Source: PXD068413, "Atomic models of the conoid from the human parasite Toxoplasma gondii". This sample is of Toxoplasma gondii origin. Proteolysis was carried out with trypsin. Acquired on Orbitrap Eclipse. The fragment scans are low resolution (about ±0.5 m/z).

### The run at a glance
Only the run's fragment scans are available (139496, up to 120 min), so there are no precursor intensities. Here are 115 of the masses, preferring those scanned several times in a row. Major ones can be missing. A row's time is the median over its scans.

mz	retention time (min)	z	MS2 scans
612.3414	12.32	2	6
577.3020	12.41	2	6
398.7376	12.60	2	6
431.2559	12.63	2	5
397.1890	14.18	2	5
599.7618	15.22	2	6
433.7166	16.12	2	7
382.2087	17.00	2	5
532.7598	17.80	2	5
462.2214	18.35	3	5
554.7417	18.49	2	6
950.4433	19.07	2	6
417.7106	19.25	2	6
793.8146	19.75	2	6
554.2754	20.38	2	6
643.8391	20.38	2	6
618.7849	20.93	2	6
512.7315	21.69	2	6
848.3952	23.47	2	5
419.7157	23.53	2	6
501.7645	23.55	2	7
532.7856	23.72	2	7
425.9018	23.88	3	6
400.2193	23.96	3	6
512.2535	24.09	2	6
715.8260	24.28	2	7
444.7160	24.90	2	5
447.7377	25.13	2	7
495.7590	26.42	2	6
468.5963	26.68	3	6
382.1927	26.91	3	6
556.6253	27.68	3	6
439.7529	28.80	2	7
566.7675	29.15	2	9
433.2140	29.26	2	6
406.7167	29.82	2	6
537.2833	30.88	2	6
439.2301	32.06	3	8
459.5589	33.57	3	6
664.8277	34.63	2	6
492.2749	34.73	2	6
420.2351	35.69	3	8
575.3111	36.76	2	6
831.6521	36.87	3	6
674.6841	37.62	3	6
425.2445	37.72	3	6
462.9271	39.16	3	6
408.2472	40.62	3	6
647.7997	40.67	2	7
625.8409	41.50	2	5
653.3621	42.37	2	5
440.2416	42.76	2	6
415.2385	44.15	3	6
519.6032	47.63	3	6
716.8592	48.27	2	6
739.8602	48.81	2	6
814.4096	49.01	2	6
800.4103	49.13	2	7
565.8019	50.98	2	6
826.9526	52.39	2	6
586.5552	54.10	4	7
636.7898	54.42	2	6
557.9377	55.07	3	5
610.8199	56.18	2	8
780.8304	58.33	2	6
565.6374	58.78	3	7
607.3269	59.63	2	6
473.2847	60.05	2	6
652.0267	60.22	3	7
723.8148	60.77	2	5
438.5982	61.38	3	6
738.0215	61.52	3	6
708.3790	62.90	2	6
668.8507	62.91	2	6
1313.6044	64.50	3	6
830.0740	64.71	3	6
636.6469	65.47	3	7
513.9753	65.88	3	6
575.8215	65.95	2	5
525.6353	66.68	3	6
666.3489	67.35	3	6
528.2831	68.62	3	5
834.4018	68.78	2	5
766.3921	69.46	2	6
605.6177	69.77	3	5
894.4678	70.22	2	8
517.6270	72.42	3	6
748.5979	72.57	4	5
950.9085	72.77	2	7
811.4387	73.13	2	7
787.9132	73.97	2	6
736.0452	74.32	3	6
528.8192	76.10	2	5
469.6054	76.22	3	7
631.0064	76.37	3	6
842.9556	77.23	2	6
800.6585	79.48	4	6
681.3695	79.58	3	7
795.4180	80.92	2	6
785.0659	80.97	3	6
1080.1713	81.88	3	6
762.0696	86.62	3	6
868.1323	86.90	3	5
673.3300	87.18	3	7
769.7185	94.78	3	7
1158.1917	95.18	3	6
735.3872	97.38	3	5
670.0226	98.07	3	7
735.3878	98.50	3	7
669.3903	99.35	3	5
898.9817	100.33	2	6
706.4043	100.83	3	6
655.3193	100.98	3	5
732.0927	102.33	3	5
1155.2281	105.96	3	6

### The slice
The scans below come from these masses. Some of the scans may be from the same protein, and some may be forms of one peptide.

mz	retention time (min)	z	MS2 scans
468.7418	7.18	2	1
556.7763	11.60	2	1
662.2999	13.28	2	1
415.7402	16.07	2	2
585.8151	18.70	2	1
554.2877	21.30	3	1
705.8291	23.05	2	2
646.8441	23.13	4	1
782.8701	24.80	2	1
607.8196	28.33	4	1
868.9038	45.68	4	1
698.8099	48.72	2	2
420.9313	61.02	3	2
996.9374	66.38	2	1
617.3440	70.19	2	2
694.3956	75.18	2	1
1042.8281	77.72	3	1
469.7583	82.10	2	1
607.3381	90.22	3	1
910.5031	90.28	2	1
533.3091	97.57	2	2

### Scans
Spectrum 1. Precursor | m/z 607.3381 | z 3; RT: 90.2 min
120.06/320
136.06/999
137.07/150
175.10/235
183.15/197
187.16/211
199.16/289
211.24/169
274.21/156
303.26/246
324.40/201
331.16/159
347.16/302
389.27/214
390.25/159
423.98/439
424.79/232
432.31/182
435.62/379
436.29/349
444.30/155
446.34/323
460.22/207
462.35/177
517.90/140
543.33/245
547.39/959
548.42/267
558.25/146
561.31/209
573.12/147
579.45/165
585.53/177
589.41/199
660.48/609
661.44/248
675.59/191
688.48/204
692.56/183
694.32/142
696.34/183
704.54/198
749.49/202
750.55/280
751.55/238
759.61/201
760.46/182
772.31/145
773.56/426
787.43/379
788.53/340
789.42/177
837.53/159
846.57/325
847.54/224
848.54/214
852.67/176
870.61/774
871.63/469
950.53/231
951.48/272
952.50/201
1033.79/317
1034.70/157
Assignments: y1 = 175.10 | y3 = 347.16 | y4 = 446.34 | y5 = 547.39 | y5^2+ = 274.21 | y6 = 660.48 | y7 = 773.56 | y8 = 870.61 | y8^2+ = 435.62 | y9 = 1033.79 | b7 = 787.43 | b8 = 950.53 | a2 = 199.16 | a5 = 589.41 | immonium Y = 136.06 | y5 13C = 548.42 | y6 13C = 661.44 | y8 13C = 871.63 | y9 13C = 1034.70
Match: LLTEC[Carbamidomethyl]AVYPLLTVATR
Posterior probability: 99%

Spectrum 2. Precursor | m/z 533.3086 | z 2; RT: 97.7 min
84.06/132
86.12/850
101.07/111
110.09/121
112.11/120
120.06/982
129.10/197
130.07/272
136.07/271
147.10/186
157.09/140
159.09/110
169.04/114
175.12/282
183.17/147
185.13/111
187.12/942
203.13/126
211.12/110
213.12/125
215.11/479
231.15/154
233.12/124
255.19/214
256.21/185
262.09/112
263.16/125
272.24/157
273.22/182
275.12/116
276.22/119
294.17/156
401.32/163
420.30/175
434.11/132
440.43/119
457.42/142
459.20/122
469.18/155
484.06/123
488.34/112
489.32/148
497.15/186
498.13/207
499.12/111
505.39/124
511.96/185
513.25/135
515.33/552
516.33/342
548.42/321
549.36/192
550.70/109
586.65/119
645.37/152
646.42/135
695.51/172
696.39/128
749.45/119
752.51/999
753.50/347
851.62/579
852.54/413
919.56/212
Assignments: y1 = 175.12 | y3 = 401.32 | y4 = 548.42 | y5 = 695.51 | y6 = 752.51 | y7 = 851.62 | b2 = 215.11 | a2 = 187.12 | immonium L/I = 86.12 | immonium F = 120.06 | y6 13C = 753.50
Match: DVVGFFLLR
Posterior probability: 99%

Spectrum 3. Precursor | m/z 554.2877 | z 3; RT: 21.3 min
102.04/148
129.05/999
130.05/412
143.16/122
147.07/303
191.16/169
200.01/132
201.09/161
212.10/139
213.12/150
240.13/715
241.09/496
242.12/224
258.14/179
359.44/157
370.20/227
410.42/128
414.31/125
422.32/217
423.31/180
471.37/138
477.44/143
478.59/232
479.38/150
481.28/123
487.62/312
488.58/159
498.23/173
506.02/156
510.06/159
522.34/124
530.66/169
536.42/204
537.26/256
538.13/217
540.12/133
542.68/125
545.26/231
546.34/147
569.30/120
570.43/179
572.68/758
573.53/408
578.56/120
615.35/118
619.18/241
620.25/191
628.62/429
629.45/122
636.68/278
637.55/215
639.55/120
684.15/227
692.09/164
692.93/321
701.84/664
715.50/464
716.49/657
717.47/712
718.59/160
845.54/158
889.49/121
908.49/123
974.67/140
Assignments: none made
Match: no reliable match

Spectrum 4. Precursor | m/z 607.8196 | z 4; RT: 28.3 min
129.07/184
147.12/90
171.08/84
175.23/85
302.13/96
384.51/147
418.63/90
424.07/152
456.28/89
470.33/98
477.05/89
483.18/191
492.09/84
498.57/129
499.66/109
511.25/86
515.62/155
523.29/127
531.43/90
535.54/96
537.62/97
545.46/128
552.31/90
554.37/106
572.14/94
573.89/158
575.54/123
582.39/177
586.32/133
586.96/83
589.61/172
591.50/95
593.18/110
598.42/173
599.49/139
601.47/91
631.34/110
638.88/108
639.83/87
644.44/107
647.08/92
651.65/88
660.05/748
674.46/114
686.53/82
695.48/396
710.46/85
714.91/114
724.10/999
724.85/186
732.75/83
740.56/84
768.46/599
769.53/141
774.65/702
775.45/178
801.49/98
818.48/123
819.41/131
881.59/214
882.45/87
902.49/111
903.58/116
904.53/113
Assignments: y1 = 175.23 | y8 = 818.48 | y12^2+ = 631.34 | y13^2+ = 660.05 | y14^2+ = 695.48 | y15^2+ = 724.10 | y16^2+ = 774.65 | b5 = 582.39 | b7 = 768.46 | b8 = 881.59 | y8-NH3 = 801.49 | a5 or y17^3+ = 554.37 | b7 13C = 769.53 | b8 13C = 882.45
Match: RPQTVGEITGAGSAERPVASTTSR
Posterior probability: 99%

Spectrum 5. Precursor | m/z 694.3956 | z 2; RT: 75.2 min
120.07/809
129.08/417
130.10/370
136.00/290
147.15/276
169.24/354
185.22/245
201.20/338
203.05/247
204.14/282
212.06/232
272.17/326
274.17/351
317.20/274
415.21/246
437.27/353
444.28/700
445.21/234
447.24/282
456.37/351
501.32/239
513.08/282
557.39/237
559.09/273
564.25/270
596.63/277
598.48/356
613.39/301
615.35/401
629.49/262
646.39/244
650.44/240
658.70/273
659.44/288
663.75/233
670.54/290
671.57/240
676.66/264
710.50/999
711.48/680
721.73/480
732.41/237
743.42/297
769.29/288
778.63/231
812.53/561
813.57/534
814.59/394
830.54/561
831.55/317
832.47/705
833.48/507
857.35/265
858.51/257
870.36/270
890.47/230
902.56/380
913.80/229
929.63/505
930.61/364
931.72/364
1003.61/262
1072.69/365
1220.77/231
Assignments: y1 = 147.15 | y4 = 444.28 | y5 = 557.39 | y6 = 670.54 | y8 = 870.36 | y10 = 1072.69 | b2 = 169.24 | y1-H2O = 129.08 | immonium F = 120.07 | y4 13C = 445.21
Match: APFSDTVLLPVTK
Posterior probability: 99%

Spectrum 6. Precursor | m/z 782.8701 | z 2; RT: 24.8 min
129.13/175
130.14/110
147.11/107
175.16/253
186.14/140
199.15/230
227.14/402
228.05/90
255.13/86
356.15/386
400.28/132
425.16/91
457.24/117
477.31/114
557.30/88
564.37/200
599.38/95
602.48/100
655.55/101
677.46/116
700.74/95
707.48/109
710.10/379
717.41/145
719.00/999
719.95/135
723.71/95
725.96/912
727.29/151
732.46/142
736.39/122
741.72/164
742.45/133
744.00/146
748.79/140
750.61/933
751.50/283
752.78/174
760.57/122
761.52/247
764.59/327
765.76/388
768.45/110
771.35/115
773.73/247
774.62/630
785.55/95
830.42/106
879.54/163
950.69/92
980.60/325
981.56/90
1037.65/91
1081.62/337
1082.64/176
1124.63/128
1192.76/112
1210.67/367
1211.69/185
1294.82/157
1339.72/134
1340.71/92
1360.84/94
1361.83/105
Assignments: y1 = 147.11 | y5 = 477.31 | y6 = 564.37 | y7 = 677.46 | y8 = 764.59 | y9 = 879.54 | y10 = 980.60 | y11 = 1081.62 | y12 = 1210.67 | y13 = 1339.72 | y14^2+ = 719.00 | b2 = 129.13 | y14-H2O^2+ = 710.10 | a6 = 557.30 | y10 13C = 981.56 | y11 13C = 1082.64 | y12 13C = 1211.69 | y13 13C = 1340.71
Match: GAPEETTDSLSSTAAK
Posterior probability: 99%

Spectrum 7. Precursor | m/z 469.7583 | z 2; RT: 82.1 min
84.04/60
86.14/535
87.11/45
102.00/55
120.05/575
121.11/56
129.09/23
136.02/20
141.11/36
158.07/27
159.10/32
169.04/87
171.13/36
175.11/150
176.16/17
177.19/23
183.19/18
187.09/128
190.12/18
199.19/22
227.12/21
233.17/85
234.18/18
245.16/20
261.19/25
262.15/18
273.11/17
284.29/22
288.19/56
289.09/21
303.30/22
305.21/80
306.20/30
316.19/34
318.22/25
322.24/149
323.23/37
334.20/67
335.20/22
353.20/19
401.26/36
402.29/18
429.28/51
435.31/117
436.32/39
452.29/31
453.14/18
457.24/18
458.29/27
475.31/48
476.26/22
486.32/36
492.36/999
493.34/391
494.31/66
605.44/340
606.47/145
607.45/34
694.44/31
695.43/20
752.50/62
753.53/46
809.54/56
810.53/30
Assignments: y1 = 175.11 | y2 = 322.24 | y3 = 435.31 | y4 = 492.36 | y5 = 605.44 | y6 = 752.50 | y7 = 809.54 | b2 = 187.09 | b3 = 334.20 | y2-NH3 = 305.21 | y4-NH3 = 475.31 | b2-H2O = 169.04 | b3-H2O = 316.19 | b4-H2O = 429.28 | b5-H2O = 486.32 | a2 = 159.10 | immonium L/I = 86.14 | immonium F = 120.05 | y3 13C = 436.32 | y4 13C = 493.34 | y5 13C = 606.47 | y7 13C = 810.53
Match: EGFLGLFR
Posterior probability: 99%

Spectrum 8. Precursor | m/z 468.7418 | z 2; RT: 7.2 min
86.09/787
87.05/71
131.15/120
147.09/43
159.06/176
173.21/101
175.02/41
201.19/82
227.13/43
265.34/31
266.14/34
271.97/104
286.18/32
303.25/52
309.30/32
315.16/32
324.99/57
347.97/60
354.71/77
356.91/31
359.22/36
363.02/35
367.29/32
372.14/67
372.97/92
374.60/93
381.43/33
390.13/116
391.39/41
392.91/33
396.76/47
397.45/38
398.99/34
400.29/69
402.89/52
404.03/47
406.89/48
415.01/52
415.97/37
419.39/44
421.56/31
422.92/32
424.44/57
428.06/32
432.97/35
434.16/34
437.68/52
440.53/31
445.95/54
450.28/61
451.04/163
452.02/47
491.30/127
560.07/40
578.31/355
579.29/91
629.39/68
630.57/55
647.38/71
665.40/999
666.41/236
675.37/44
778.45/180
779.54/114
Assignments: y3 = 303.25 | y4 = 390.13 | y5 = 491.30 | y6 = 578.31 | y7 = 665.40 | y8 = 778.45 | b2 = 159.06 | b4 = 359.22 | y3-NH3 = 286.18 | y7-H2O = 647.38 | a2 = 131.15 | immonium L/I = 86.09 | y6 13C = 579.29 | y7 13C = 666.41 | y8 13C = 779.54
Match: SAISSTSAGR
Posterior probability: 99%

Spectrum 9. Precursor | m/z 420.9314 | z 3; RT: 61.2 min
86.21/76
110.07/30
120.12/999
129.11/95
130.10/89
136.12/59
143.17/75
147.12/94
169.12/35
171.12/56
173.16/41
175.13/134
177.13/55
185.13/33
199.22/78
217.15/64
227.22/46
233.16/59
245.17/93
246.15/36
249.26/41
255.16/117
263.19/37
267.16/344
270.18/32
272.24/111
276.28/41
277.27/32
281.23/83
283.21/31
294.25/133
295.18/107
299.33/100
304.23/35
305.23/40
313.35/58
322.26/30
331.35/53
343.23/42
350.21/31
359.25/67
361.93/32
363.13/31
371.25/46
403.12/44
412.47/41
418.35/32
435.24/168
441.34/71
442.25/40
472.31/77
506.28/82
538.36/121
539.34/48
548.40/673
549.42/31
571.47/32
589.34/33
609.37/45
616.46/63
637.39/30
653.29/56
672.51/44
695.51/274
Assignments: y1 = 175.13 | y3 = 359.25 | y4 = 472.31 | y5 = 609.37 | b2 = 171.12 | a2 = 143.17 | immonium H = 110.07
Match: GIVPATLHIIAR
Posterior probability: 90%

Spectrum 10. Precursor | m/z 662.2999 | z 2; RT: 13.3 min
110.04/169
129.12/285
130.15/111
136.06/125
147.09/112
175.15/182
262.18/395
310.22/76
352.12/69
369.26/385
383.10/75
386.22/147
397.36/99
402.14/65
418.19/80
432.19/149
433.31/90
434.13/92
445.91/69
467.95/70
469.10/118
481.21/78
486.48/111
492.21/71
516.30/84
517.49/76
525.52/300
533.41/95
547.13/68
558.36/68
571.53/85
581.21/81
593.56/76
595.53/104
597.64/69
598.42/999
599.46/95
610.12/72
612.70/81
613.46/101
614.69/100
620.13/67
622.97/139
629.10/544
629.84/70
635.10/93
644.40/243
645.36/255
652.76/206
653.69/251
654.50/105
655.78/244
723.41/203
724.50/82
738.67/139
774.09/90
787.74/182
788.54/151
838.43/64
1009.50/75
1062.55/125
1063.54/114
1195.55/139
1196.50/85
Assignments: y1 = 175.15 | y2 = 262.18 | y4 = 434.13 | y5 = 581.21 | y7 = 723.41 | y8 = 838.43 | y10 = 1009.50 | y12 = 1195.55 | y12^2+ = 598.42 | b9^2+ = 445.91 | b11 = 1062.55 | y9-H2O^2+ = 467.95 | y7 13C = 724.50 | y12 13C = 1196.50
Match: KGEGNDAAFGDSR
Posterior probability: 99%

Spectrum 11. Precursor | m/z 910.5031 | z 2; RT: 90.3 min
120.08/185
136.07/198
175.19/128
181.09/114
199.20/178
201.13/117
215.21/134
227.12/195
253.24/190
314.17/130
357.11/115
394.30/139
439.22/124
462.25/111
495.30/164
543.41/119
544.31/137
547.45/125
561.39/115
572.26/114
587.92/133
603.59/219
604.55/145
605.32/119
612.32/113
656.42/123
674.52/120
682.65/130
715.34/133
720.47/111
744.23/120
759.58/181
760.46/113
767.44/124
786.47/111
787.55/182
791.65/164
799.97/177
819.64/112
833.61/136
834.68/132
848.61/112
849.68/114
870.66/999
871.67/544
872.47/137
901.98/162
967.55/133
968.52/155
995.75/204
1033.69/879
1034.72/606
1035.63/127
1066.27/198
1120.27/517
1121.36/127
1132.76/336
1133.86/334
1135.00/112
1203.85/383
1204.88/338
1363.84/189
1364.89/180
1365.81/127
Same neutral mass as scan 1, at another charge and at about the same time. The peaks in common include scan 1's b7, y1, y5, y8 and y9.
Assignments: y1 = 175.19 | y5 = 547.45 | y8 = 870.66 | y9 = 1033.69 | y10 = 1132.76 | y11 = 1203.85 | y12 = 1363.84 | y12^2+ = 682.65 | b2 = 227.12 | b7 = 787.55 | a2 = 199.20 | a7 = 759.58 | immonium Y = 136.07 | y8 13C = 871.67 | y9 13C = 1034.72 | y11 13C = 1204.88 | y12 13C = 1364.89
Match: LLTEC[Carbamidomethyl]AVYPLLTVATR
Posterior probability: 99%

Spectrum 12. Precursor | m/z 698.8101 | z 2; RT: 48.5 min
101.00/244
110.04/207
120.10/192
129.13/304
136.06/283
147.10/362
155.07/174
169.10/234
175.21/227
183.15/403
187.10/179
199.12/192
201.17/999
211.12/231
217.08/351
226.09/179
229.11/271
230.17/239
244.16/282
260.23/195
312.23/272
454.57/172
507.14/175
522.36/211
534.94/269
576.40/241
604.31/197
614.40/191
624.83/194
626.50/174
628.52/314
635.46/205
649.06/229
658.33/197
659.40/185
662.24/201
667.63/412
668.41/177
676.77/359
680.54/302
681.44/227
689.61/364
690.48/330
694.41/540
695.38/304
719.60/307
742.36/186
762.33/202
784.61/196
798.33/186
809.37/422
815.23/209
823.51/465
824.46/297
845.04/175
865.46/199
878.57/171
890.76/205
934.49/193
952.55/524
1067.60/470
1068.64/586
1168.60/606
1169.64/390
Assignments: y1 = 147.10 | y2 = 260.23 | y4 = 522.36 | y6 = 694.41 | y7 = 823.51 | y8 = 952.55 | y9 = 1067.60 | y10 = 1168.60 | b2 = 229.11 | y1-H2O = 129.13 | y8-H2O = 934.49 | b2-H2O = 211.12 | b3-H2O = 312.23 | b7-H2O = 742.36 | a2 = 201.17 | p-H2O^2+ = 689.61 | immonium F = 120.10 | y6 13C = 695.38 | y7 13C = 824.46 | y10 13C = 1169.64
Match: EVTDEEGDDFLK
Posterior probability: 99%

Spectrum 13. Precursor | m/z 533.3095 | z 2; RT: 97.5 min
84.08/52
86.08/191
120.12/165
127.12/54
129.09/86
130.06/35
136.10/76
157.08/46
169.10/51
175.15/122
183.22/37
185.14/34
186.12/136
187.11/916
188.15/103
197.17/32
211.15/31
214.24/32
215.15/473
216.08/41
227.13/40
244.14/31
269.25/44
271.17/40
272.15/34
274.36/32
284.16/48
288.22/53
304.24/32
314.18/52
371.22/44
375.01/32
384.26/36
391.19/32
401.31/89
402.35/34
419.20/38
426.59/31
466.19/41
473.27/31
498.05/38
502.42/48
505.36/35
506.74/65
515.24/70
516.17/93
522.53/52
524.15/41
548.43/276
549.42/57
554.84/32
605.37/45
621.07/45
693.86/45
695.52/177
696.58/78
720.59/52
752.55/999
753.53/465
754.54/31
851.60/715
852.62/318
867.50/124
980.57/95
The same precursor as scan 2 and at about the same time. The peaks in common include scan 2's b2, y1, y3, y4, y5, y6 and y7.
Assignments: y1 = 175.15 | y2 = 288.22 | y3 = 401.31 | y4 = 548.43 | y5 = 695.52 | y6 = 752.55 | y7 = 851.60 | b2 = 215.15 | b3 = 314.18 | b4 = 371.22 | y1-H2O = 157.08 | y2-NH3 = 271.17 | y3-NH3 = 384.26 | b2-H2O = 197.17 | a2 = 187.11 | immonium L/I = 86.08 | immonium F = 120.12 | y3 13C = 402.35 | y4 13C = 549.42 | y5 13C = 696.58 | y6 13C = 753.53 | y7 13C = 852.62
Match: DVVGFFLLR
Posterior probability: 99%

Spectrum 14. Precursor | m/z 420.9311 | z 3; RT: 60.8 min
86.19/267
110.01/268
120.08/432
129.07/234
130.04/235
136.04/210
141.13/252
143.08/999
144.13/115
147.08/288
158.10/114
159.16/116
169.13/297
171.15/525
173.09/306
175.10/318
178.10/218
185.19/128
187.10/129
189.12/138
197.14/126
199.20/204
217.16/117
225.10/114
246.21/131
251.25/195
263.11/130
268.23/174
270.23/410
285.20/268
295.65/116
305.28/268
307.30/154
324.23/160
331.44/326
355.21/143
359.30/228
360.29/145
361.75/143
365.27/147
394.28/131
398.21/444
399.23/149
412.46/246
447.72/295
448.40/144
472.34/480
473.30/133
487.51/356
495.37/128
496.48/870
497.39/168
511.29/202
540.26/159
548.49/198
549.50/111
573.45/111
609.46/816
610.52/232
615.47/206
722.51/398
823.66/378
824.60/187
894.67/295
Same precursor as scan 9 and at about the same time. Recurring here: that scan's b2, y1, y3, y4 and y5.
Assignments: y1 = 175.10 | y2 = 246.21 | y3 = 359.30 | y4 = 472.34 | y5 = 609.46 | y5^2+ = 305.28 | y6 = 722.51 | y6^2+ = 361.75 | y7 = 823.66 | y7^2+ = 412.46 | y8 = 894.67 | y8^2+ = 447.72 | y9^2+ = 496.48 | y9^3+ = 331.44 | b2 = 171.15 | y1-NH3 = 158.10 | a2 = 143.08 | b3 or b6^2+ = 270.23 | immonium L/I = 86.19 | immonium H = 110.01 | y4 13C = 473.30 | y5 13C = 610.52 | y7 13C = 824.60
Match: GIVPATLHIIAR
Posterior probability: 99%

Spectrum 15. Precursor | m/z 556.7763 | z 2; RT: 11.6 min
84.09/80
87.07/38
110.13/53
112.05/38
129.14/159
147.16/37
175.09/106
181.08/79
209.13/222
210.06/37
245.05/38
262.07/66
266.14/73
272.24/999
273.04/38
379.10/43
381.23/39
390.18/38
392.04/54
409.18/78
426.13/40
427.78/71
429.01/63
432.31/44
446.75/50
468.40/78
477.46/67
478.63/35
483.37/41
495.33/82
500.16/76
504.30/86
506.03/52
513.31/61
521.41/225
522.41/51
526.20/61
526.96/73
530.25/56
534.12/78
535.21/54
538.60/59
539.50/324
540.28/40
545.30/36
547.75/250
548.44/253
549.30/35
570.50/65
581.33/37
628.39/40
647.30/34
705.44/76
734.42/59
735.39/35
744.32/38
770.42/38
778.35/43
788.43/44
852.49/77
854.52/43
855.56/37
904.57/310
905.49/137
Assignments: y1 = 175.09 | y2 = 272.24 | y6 = 647.30 | y7 = 734.42 | y9 = 904.57 | y10^2+ = 521.41 | b2 = 209.13 | b3 = 266.14 | a2 = 181.08 | p-H2O^2+ = 547.75 | immonium H = 110.13 | y7 13C = 735.39 | y9 13C = 905.49
Match: AHGLSSNSSPR
Posterior probability: 99%

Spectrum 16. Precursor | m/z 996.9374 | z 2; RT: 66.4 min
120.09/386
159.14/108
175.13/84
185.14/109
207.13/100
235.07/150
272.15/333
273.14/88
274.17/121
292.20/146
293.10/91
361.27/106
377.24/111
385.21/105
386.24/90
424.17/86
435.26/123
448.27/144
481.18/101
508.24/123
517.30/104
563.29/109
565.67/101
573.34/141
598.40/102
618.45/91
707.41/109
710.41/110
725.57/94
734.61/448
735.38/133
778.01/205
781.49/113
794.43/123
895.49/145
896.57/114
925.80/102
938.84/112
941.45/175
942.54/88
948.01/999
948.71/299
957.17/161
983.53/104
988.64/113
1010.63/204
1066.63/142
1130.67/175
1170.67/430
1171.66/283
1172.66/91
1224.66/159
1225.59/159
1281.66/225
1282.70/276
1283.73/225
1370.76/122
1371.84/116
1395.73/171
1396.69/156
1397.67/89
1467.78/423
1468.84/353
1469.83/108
Assignments: y3 = 377.24 | y4 = 448.27 | y6 = 707.41 | y7 = 794.43 | y8 = 895.49 | y9 = 1010.63 | y10 = 1170.67 | y12 = 1370.76 | y13 = 1467.78 | y13^2+ = 734.61 | y14^2+ = 778.01 | b2 = 235.07 | b7 = 710.41 | b9 = 983.53 | b5-H2O = 508.24 | a2 = 207.13 | y10 13C = 1171.66 | y12 13C = 1371.84 | y13 13C = 1468.84
Match: FSFGSPSIC[Carbamidomethyl]DTSC[Carbamidomethyl]VATEK
Posterior probability: 99%

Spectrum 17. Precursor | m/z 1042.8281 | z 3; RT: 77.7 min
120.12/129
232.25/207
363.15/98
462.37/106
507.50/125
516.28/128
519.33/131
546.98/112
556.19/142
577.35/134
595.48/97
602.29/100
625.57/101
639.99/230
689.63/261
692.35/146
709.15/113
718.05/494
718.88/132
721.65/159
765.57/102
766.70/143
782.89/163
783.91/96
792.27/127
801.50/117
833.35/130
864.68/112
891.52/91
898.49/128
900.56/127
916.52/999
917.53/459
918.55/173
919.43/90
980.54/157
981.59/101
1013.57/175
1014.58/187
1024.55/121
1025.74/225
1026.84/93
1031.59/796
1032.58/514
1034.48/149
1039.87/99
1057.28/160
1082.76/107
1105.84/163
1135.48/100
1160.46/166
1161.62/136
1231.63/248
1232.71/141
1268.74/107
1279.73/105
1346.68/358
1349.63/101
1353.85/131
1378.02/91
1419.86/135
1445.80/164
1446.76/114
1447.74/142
Assignments: y2 = 232.25 | y5 = 577.35 | y6 = 692.35 | y9 = 1031.59 | y10 = 1160.46 | y11 = 1231.63 | y12 = 1346.68 | y13 = 1445.80 | y20^2+ = 1057.28 | y21^2+ = 1105.84 | b6 = 602.29 | b8 = 801.50 | b9 = 916.52 | b10 = 1013.57 | b10^2+ = 507.50 | b13^2+ = 639.99 | b14^2+ = 689.63 | b15^2+ = 718.05 | y9-NH3 = 1014.58 | b9-H2O = 898.49 | b15-H2O^2+ = 709.15 | b28^2+ or y28-H2O^2+ = 1447.74 | immonium F = 120.12 | b9 13C = 917.53 | y9 13C = 1032.58 | y10 13C = 1161.62 | y11 13C = 1232.71 | y13 13C = 1446.76
Match: RGTATDAQDPPPAVGFVVDAEPLEDETDGR at M+1
Posterior probability: 99%

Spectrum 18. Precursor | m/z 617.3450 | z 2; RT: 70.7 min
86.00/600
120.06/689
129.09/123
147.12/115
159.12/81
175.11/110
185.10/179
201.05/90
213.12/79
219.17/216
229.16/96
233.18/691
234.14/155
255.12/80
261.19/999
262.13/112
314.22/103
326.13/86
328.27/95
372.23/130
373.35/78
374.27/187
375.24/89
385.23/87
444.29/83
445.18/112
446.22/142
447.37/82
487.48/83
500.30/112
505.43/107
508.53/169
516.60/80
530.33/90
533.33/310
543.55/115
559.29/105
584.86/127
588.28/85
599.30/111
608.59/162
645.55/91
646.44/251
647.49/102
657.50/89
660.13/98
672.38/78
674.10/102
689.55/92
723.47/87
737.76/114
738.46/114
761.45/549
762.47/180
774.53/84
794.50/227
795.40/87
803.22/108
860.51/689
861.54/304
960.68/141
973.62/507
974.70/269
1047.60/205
Assignments: y1 = 147.12 | y5 = 446.22 | y6 = 533.33 | y7 = 646.44 | y8 = 761.45 | y9 = 860.51 | y10 = 973.62 | y10^2+ = 487.48 | b3 = 374.27 | b5 = 588.28 | y1-H2O = 129.09 | a2 = 233.18 | y3 or b2 = 261.19 | y4-NH3 or y8-H2O^2+ = 372.23 | p-H2O^2+ = 608.59 | immonium F = 120.06 | y7 13C = 647.49 | y8 13C = 762.47 | y9 13C = 861.54 | y10 13C = 974.70
Match: LFIVDLSGQGGK
Posterior probability: 99%

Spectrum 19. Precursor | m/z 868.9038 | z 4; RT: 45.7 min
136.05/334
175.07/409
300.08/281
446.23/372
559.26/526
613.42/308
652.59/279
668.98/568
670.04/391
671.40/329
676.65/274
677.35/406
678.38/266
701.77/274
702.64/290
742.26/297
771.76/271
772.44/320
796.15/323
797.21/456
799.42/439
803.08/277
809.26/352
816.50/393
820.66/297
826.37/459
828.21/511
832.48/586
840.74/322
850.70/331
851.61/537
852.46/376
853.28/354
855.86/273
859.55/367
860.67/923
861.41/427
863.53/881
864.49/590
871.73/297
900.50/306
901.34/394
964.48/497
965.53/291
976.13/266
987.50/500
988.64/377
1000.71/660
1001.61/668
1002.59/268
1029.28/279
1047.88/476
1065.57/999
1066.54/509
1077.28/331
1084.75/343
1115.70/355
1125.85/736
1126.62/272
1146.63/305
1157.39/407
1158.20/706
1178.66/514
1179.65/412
Assignments: y1 = 175.07 | y6 = 671.40 | y7 = 772.44 | y10 = 987.50 | y14^2+ = 652.59 | b15^2+ = 676.65 | b18^2+ = 828.21 | b21^2+ = 1000.71 | y18^2+ or y8 = 859.55 | y10 13C = 988.64
Match: FPQASGASAVGAVHASESTDEVAASSAGASTSHNSAR
Posterior probability: 90%

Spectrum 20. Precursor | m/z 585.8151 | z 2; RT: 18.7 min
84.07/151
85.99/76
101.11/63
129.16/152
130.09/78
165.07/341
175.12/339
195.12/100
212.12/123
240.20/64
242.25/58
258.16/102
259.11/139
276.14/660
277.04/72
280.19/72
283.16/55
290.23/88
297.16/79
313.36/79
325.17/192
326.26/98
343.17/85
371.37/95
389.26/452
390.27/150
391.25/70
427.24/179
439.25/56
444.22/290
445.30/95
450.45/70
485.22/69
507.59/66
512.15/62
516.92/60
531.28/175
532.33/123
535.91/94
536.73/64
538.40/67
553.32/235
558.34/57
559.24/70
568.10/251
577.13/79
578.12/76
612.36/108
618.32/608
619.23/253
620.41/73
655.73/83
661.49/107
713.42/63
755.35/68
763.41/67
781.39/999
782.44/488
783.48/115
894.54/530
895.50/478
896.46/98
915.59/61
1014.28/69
Assignments: none made
Match: not identified

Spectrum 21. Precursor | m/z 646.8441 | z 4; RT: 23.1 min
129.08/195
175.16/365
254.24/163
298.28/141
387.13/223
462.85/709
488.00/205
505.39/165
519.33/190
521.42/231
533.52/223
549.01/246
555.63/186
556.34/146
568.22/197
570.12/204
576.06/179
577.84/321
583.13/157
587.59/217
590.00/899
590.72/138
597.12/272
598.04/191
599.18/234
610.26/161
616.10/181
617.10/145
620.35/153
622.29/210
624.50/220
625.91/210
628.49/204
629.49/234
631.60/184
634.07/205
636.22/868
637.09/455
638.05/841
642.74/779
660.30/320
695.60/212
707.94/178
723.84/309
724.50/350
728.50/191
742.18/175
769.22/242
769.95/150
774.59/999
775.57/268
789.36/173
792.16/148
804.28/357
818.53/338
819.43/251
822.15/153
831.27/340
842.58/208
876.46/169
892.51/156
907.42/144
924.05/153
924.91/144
Relative to scan 4, the neutral mass is about 156.10 Da heavier. Shared peaks include that scan's y1, y8, y12^2+, y13^2+, y14^2+, y15^2+ and y16^2+.
Assignments: y1 = 175.16 | y8 = 818.53 | y9^2+ = 488.00 | y12^2+ = 631.60 | y13^2+ = 660.30 | y14^2+ = 695.60 | y15^2+ = 723.84 | y16^2+ = 774.59 | y17^2+ = 831.27 | b8^2+ = 462.85 | b9^2+ = 519.33 | b12^2+ = 634.07 | b17^3+ = 590.00 | b8-NH3 = 907.42 | a1 = 129.08 | p-H2O^4+ = 642.74
Match: RRPQTVGEITGAGSAERPVASTTSR
Posterior probability: 99%

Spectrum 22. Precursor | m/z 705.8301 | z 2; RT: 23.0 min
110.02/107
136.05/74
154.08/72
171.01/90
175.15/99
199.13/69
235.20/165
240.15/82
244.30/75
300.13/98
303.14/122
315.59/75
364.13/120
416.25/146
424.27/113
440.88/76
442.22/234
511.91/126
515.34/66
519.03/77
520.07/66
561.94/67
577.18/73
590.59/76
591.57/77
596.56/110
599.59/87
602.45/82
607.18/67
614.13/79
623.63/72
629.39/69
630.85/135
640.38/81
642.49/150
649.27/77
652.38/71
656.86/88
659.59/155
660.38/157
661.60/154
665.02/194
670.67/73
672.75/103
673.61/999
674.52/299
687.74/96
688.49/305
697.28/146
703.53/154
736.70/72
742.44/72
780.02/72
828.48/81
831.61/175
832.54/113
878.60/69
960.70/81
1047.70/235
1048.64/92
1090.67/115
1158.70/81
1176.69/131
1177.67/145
Assignments: y1 = 175.15 | y3 = 303.14 | y5 = 515.34 | y6 = 602.45 | y7 = 703.53 | y8 = 831.61 | y9 = 960.70 | y10 = 1047.70 | y11 = 1176.69 | b2 = 235.20 | b3 = 364.13 | y11-H2O = 1158.70 | b10-H2O = 1090.67 | y4 or y8^2+ = 416.25 | y8 13C = 832.54 | y10 13C = 1048.64
Match: SM[Oxidation]ESEQTSVLAGR
Posterior probability: 99%

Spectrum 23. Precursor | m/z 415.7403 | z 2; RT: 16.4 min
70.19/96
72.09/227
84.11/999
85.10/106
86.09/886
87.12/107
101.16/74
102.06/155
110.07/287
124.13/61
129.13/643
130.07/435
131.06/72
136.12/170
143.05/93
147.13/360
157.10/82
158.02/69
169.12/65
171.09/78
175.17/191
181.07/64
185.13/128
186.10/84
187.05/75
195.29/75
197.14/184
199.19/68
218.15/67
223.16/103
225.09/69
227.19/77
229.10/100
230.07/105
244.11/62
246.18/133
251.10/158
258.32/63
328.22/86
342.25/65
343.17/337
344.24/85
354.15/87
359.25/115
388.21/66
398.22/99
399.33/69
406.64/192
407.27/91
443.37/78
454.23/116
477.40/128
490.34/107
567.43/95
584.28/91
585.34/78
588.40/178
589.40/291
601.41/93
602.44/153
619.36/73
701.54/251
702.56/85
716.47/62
Assignments: y1 = 175.17 | y2 = 246.18 | y3 = 359.25 | y5 = 602.44 | y6 = 701.54 | b2 = 229.10 | y1-H2O = 157.10 | b4-H2O = 454.23 | b5-H2O = 567.43 | a1 = 102.06 | p-H2O^2+ = 406.64 | immonium V = 72.09 | immonium L/I = 86.09 | y6 13C = 702.56
Match: EVDKLAR
Posterior probability: 80%

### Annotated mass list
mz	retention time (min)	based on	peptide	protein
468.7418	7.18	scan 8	SAISSTSAGR	Transmembrane protein (S8EQ15)
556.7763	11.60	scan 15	AHGLSSNSSPR	TCEA1
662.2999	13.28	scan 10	KGEGNDAAFGDSR	Transmembrane protein (S8EQ15)
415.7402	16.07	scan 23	EVDKLAR (uncertain)	-
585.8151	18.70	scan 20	unlabelled	-
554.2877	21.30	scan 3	unlabelled	-
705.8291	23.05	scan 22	SM[Oxidation]ESEQTSVLAGR	TCEA1
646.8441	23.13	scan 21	RRPQTVGEITGAGSAERPVASTTSR	Transmembrane protein (S8EQ15)
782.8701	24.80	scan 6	GAPEETTDSLSSTAAK	Isoleucyl-tRNA synthetase, putative (S8GAR3)
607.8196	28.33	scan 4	RPQTVGEITGAGSAERPVASTTSR	Transmembrane protein (S8EQ15)
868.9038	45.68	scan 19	FPQASGASAVGAVHASESTDEVAASSAGASTSHNSAR	Isoleucyl-tRNA synthetase, putative (S8GAR3)
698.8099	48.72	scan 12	EVTDEEGDDFLK	Transmembrane protein (S8EQ15)
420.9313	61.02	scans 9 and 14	GIVPATLHIIAR	Transmembrane protein (S8EQ15)
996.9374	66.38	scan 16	FSFGSPSIC[Carbamidomethyl]DTSC[Carbamidomethyl]VATEK	Transmembrane protein (S8EQ15)
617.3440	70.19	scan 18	LFIVDLSGQGGK	Transmembrane protein (S8EQ15)
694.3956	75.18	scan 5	APFSDTVLLPVTK	Isoleucyl-tRNA synthetase, putative (S8GAR3)
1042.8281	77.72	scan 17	RGTATDAQDPPPAVGFVVDAEPLEDETDGR at M+1	Transmembrane protein (S8EQ15)
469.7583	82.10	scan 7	EGFLGLFR	Transmembrane protein (S8EQ15)
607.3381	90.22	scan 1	LLTEC[Carbamidomethyl]AVYPLLTVATR	Transmembrane protein (S8EQ15)
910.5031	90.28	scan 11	LLTEC[Carbamidomethyl]AVYPLLTVATR	Transmembrane protein (S8EQ15)
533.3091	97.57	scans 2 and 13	DVVGFFLLR	Transmembrane protein (S8EQ15)

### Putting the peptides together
- Scans 1, 2, 4, 7, 8, 9, 10, 11, 12, 13, 14, 16, 17, 18 and 21: 12 peptides of Transmembrane protein (TGME49_276900, S8EQ15). These scans cover residues 119-147, 180-189, 273-302, 329-344, 426-450, 655-672, 699-723 and 820-831 of its 835 residues.
- Scans 5, 6 and 19: 3 peptides of Isoleucyl-tRNA synthetase, putative (TGME49_277030, S8GAR3). These scans cover residues 385-397, 612-627 and 976-1012 of its 2447 residues.
- Scans 15 and 22: 2 peptides of Transcription elongation factor A TFIIS (TCEA1, A0A125YM38). These scans cover residues 19-31 and 201-211 of its 418 residues.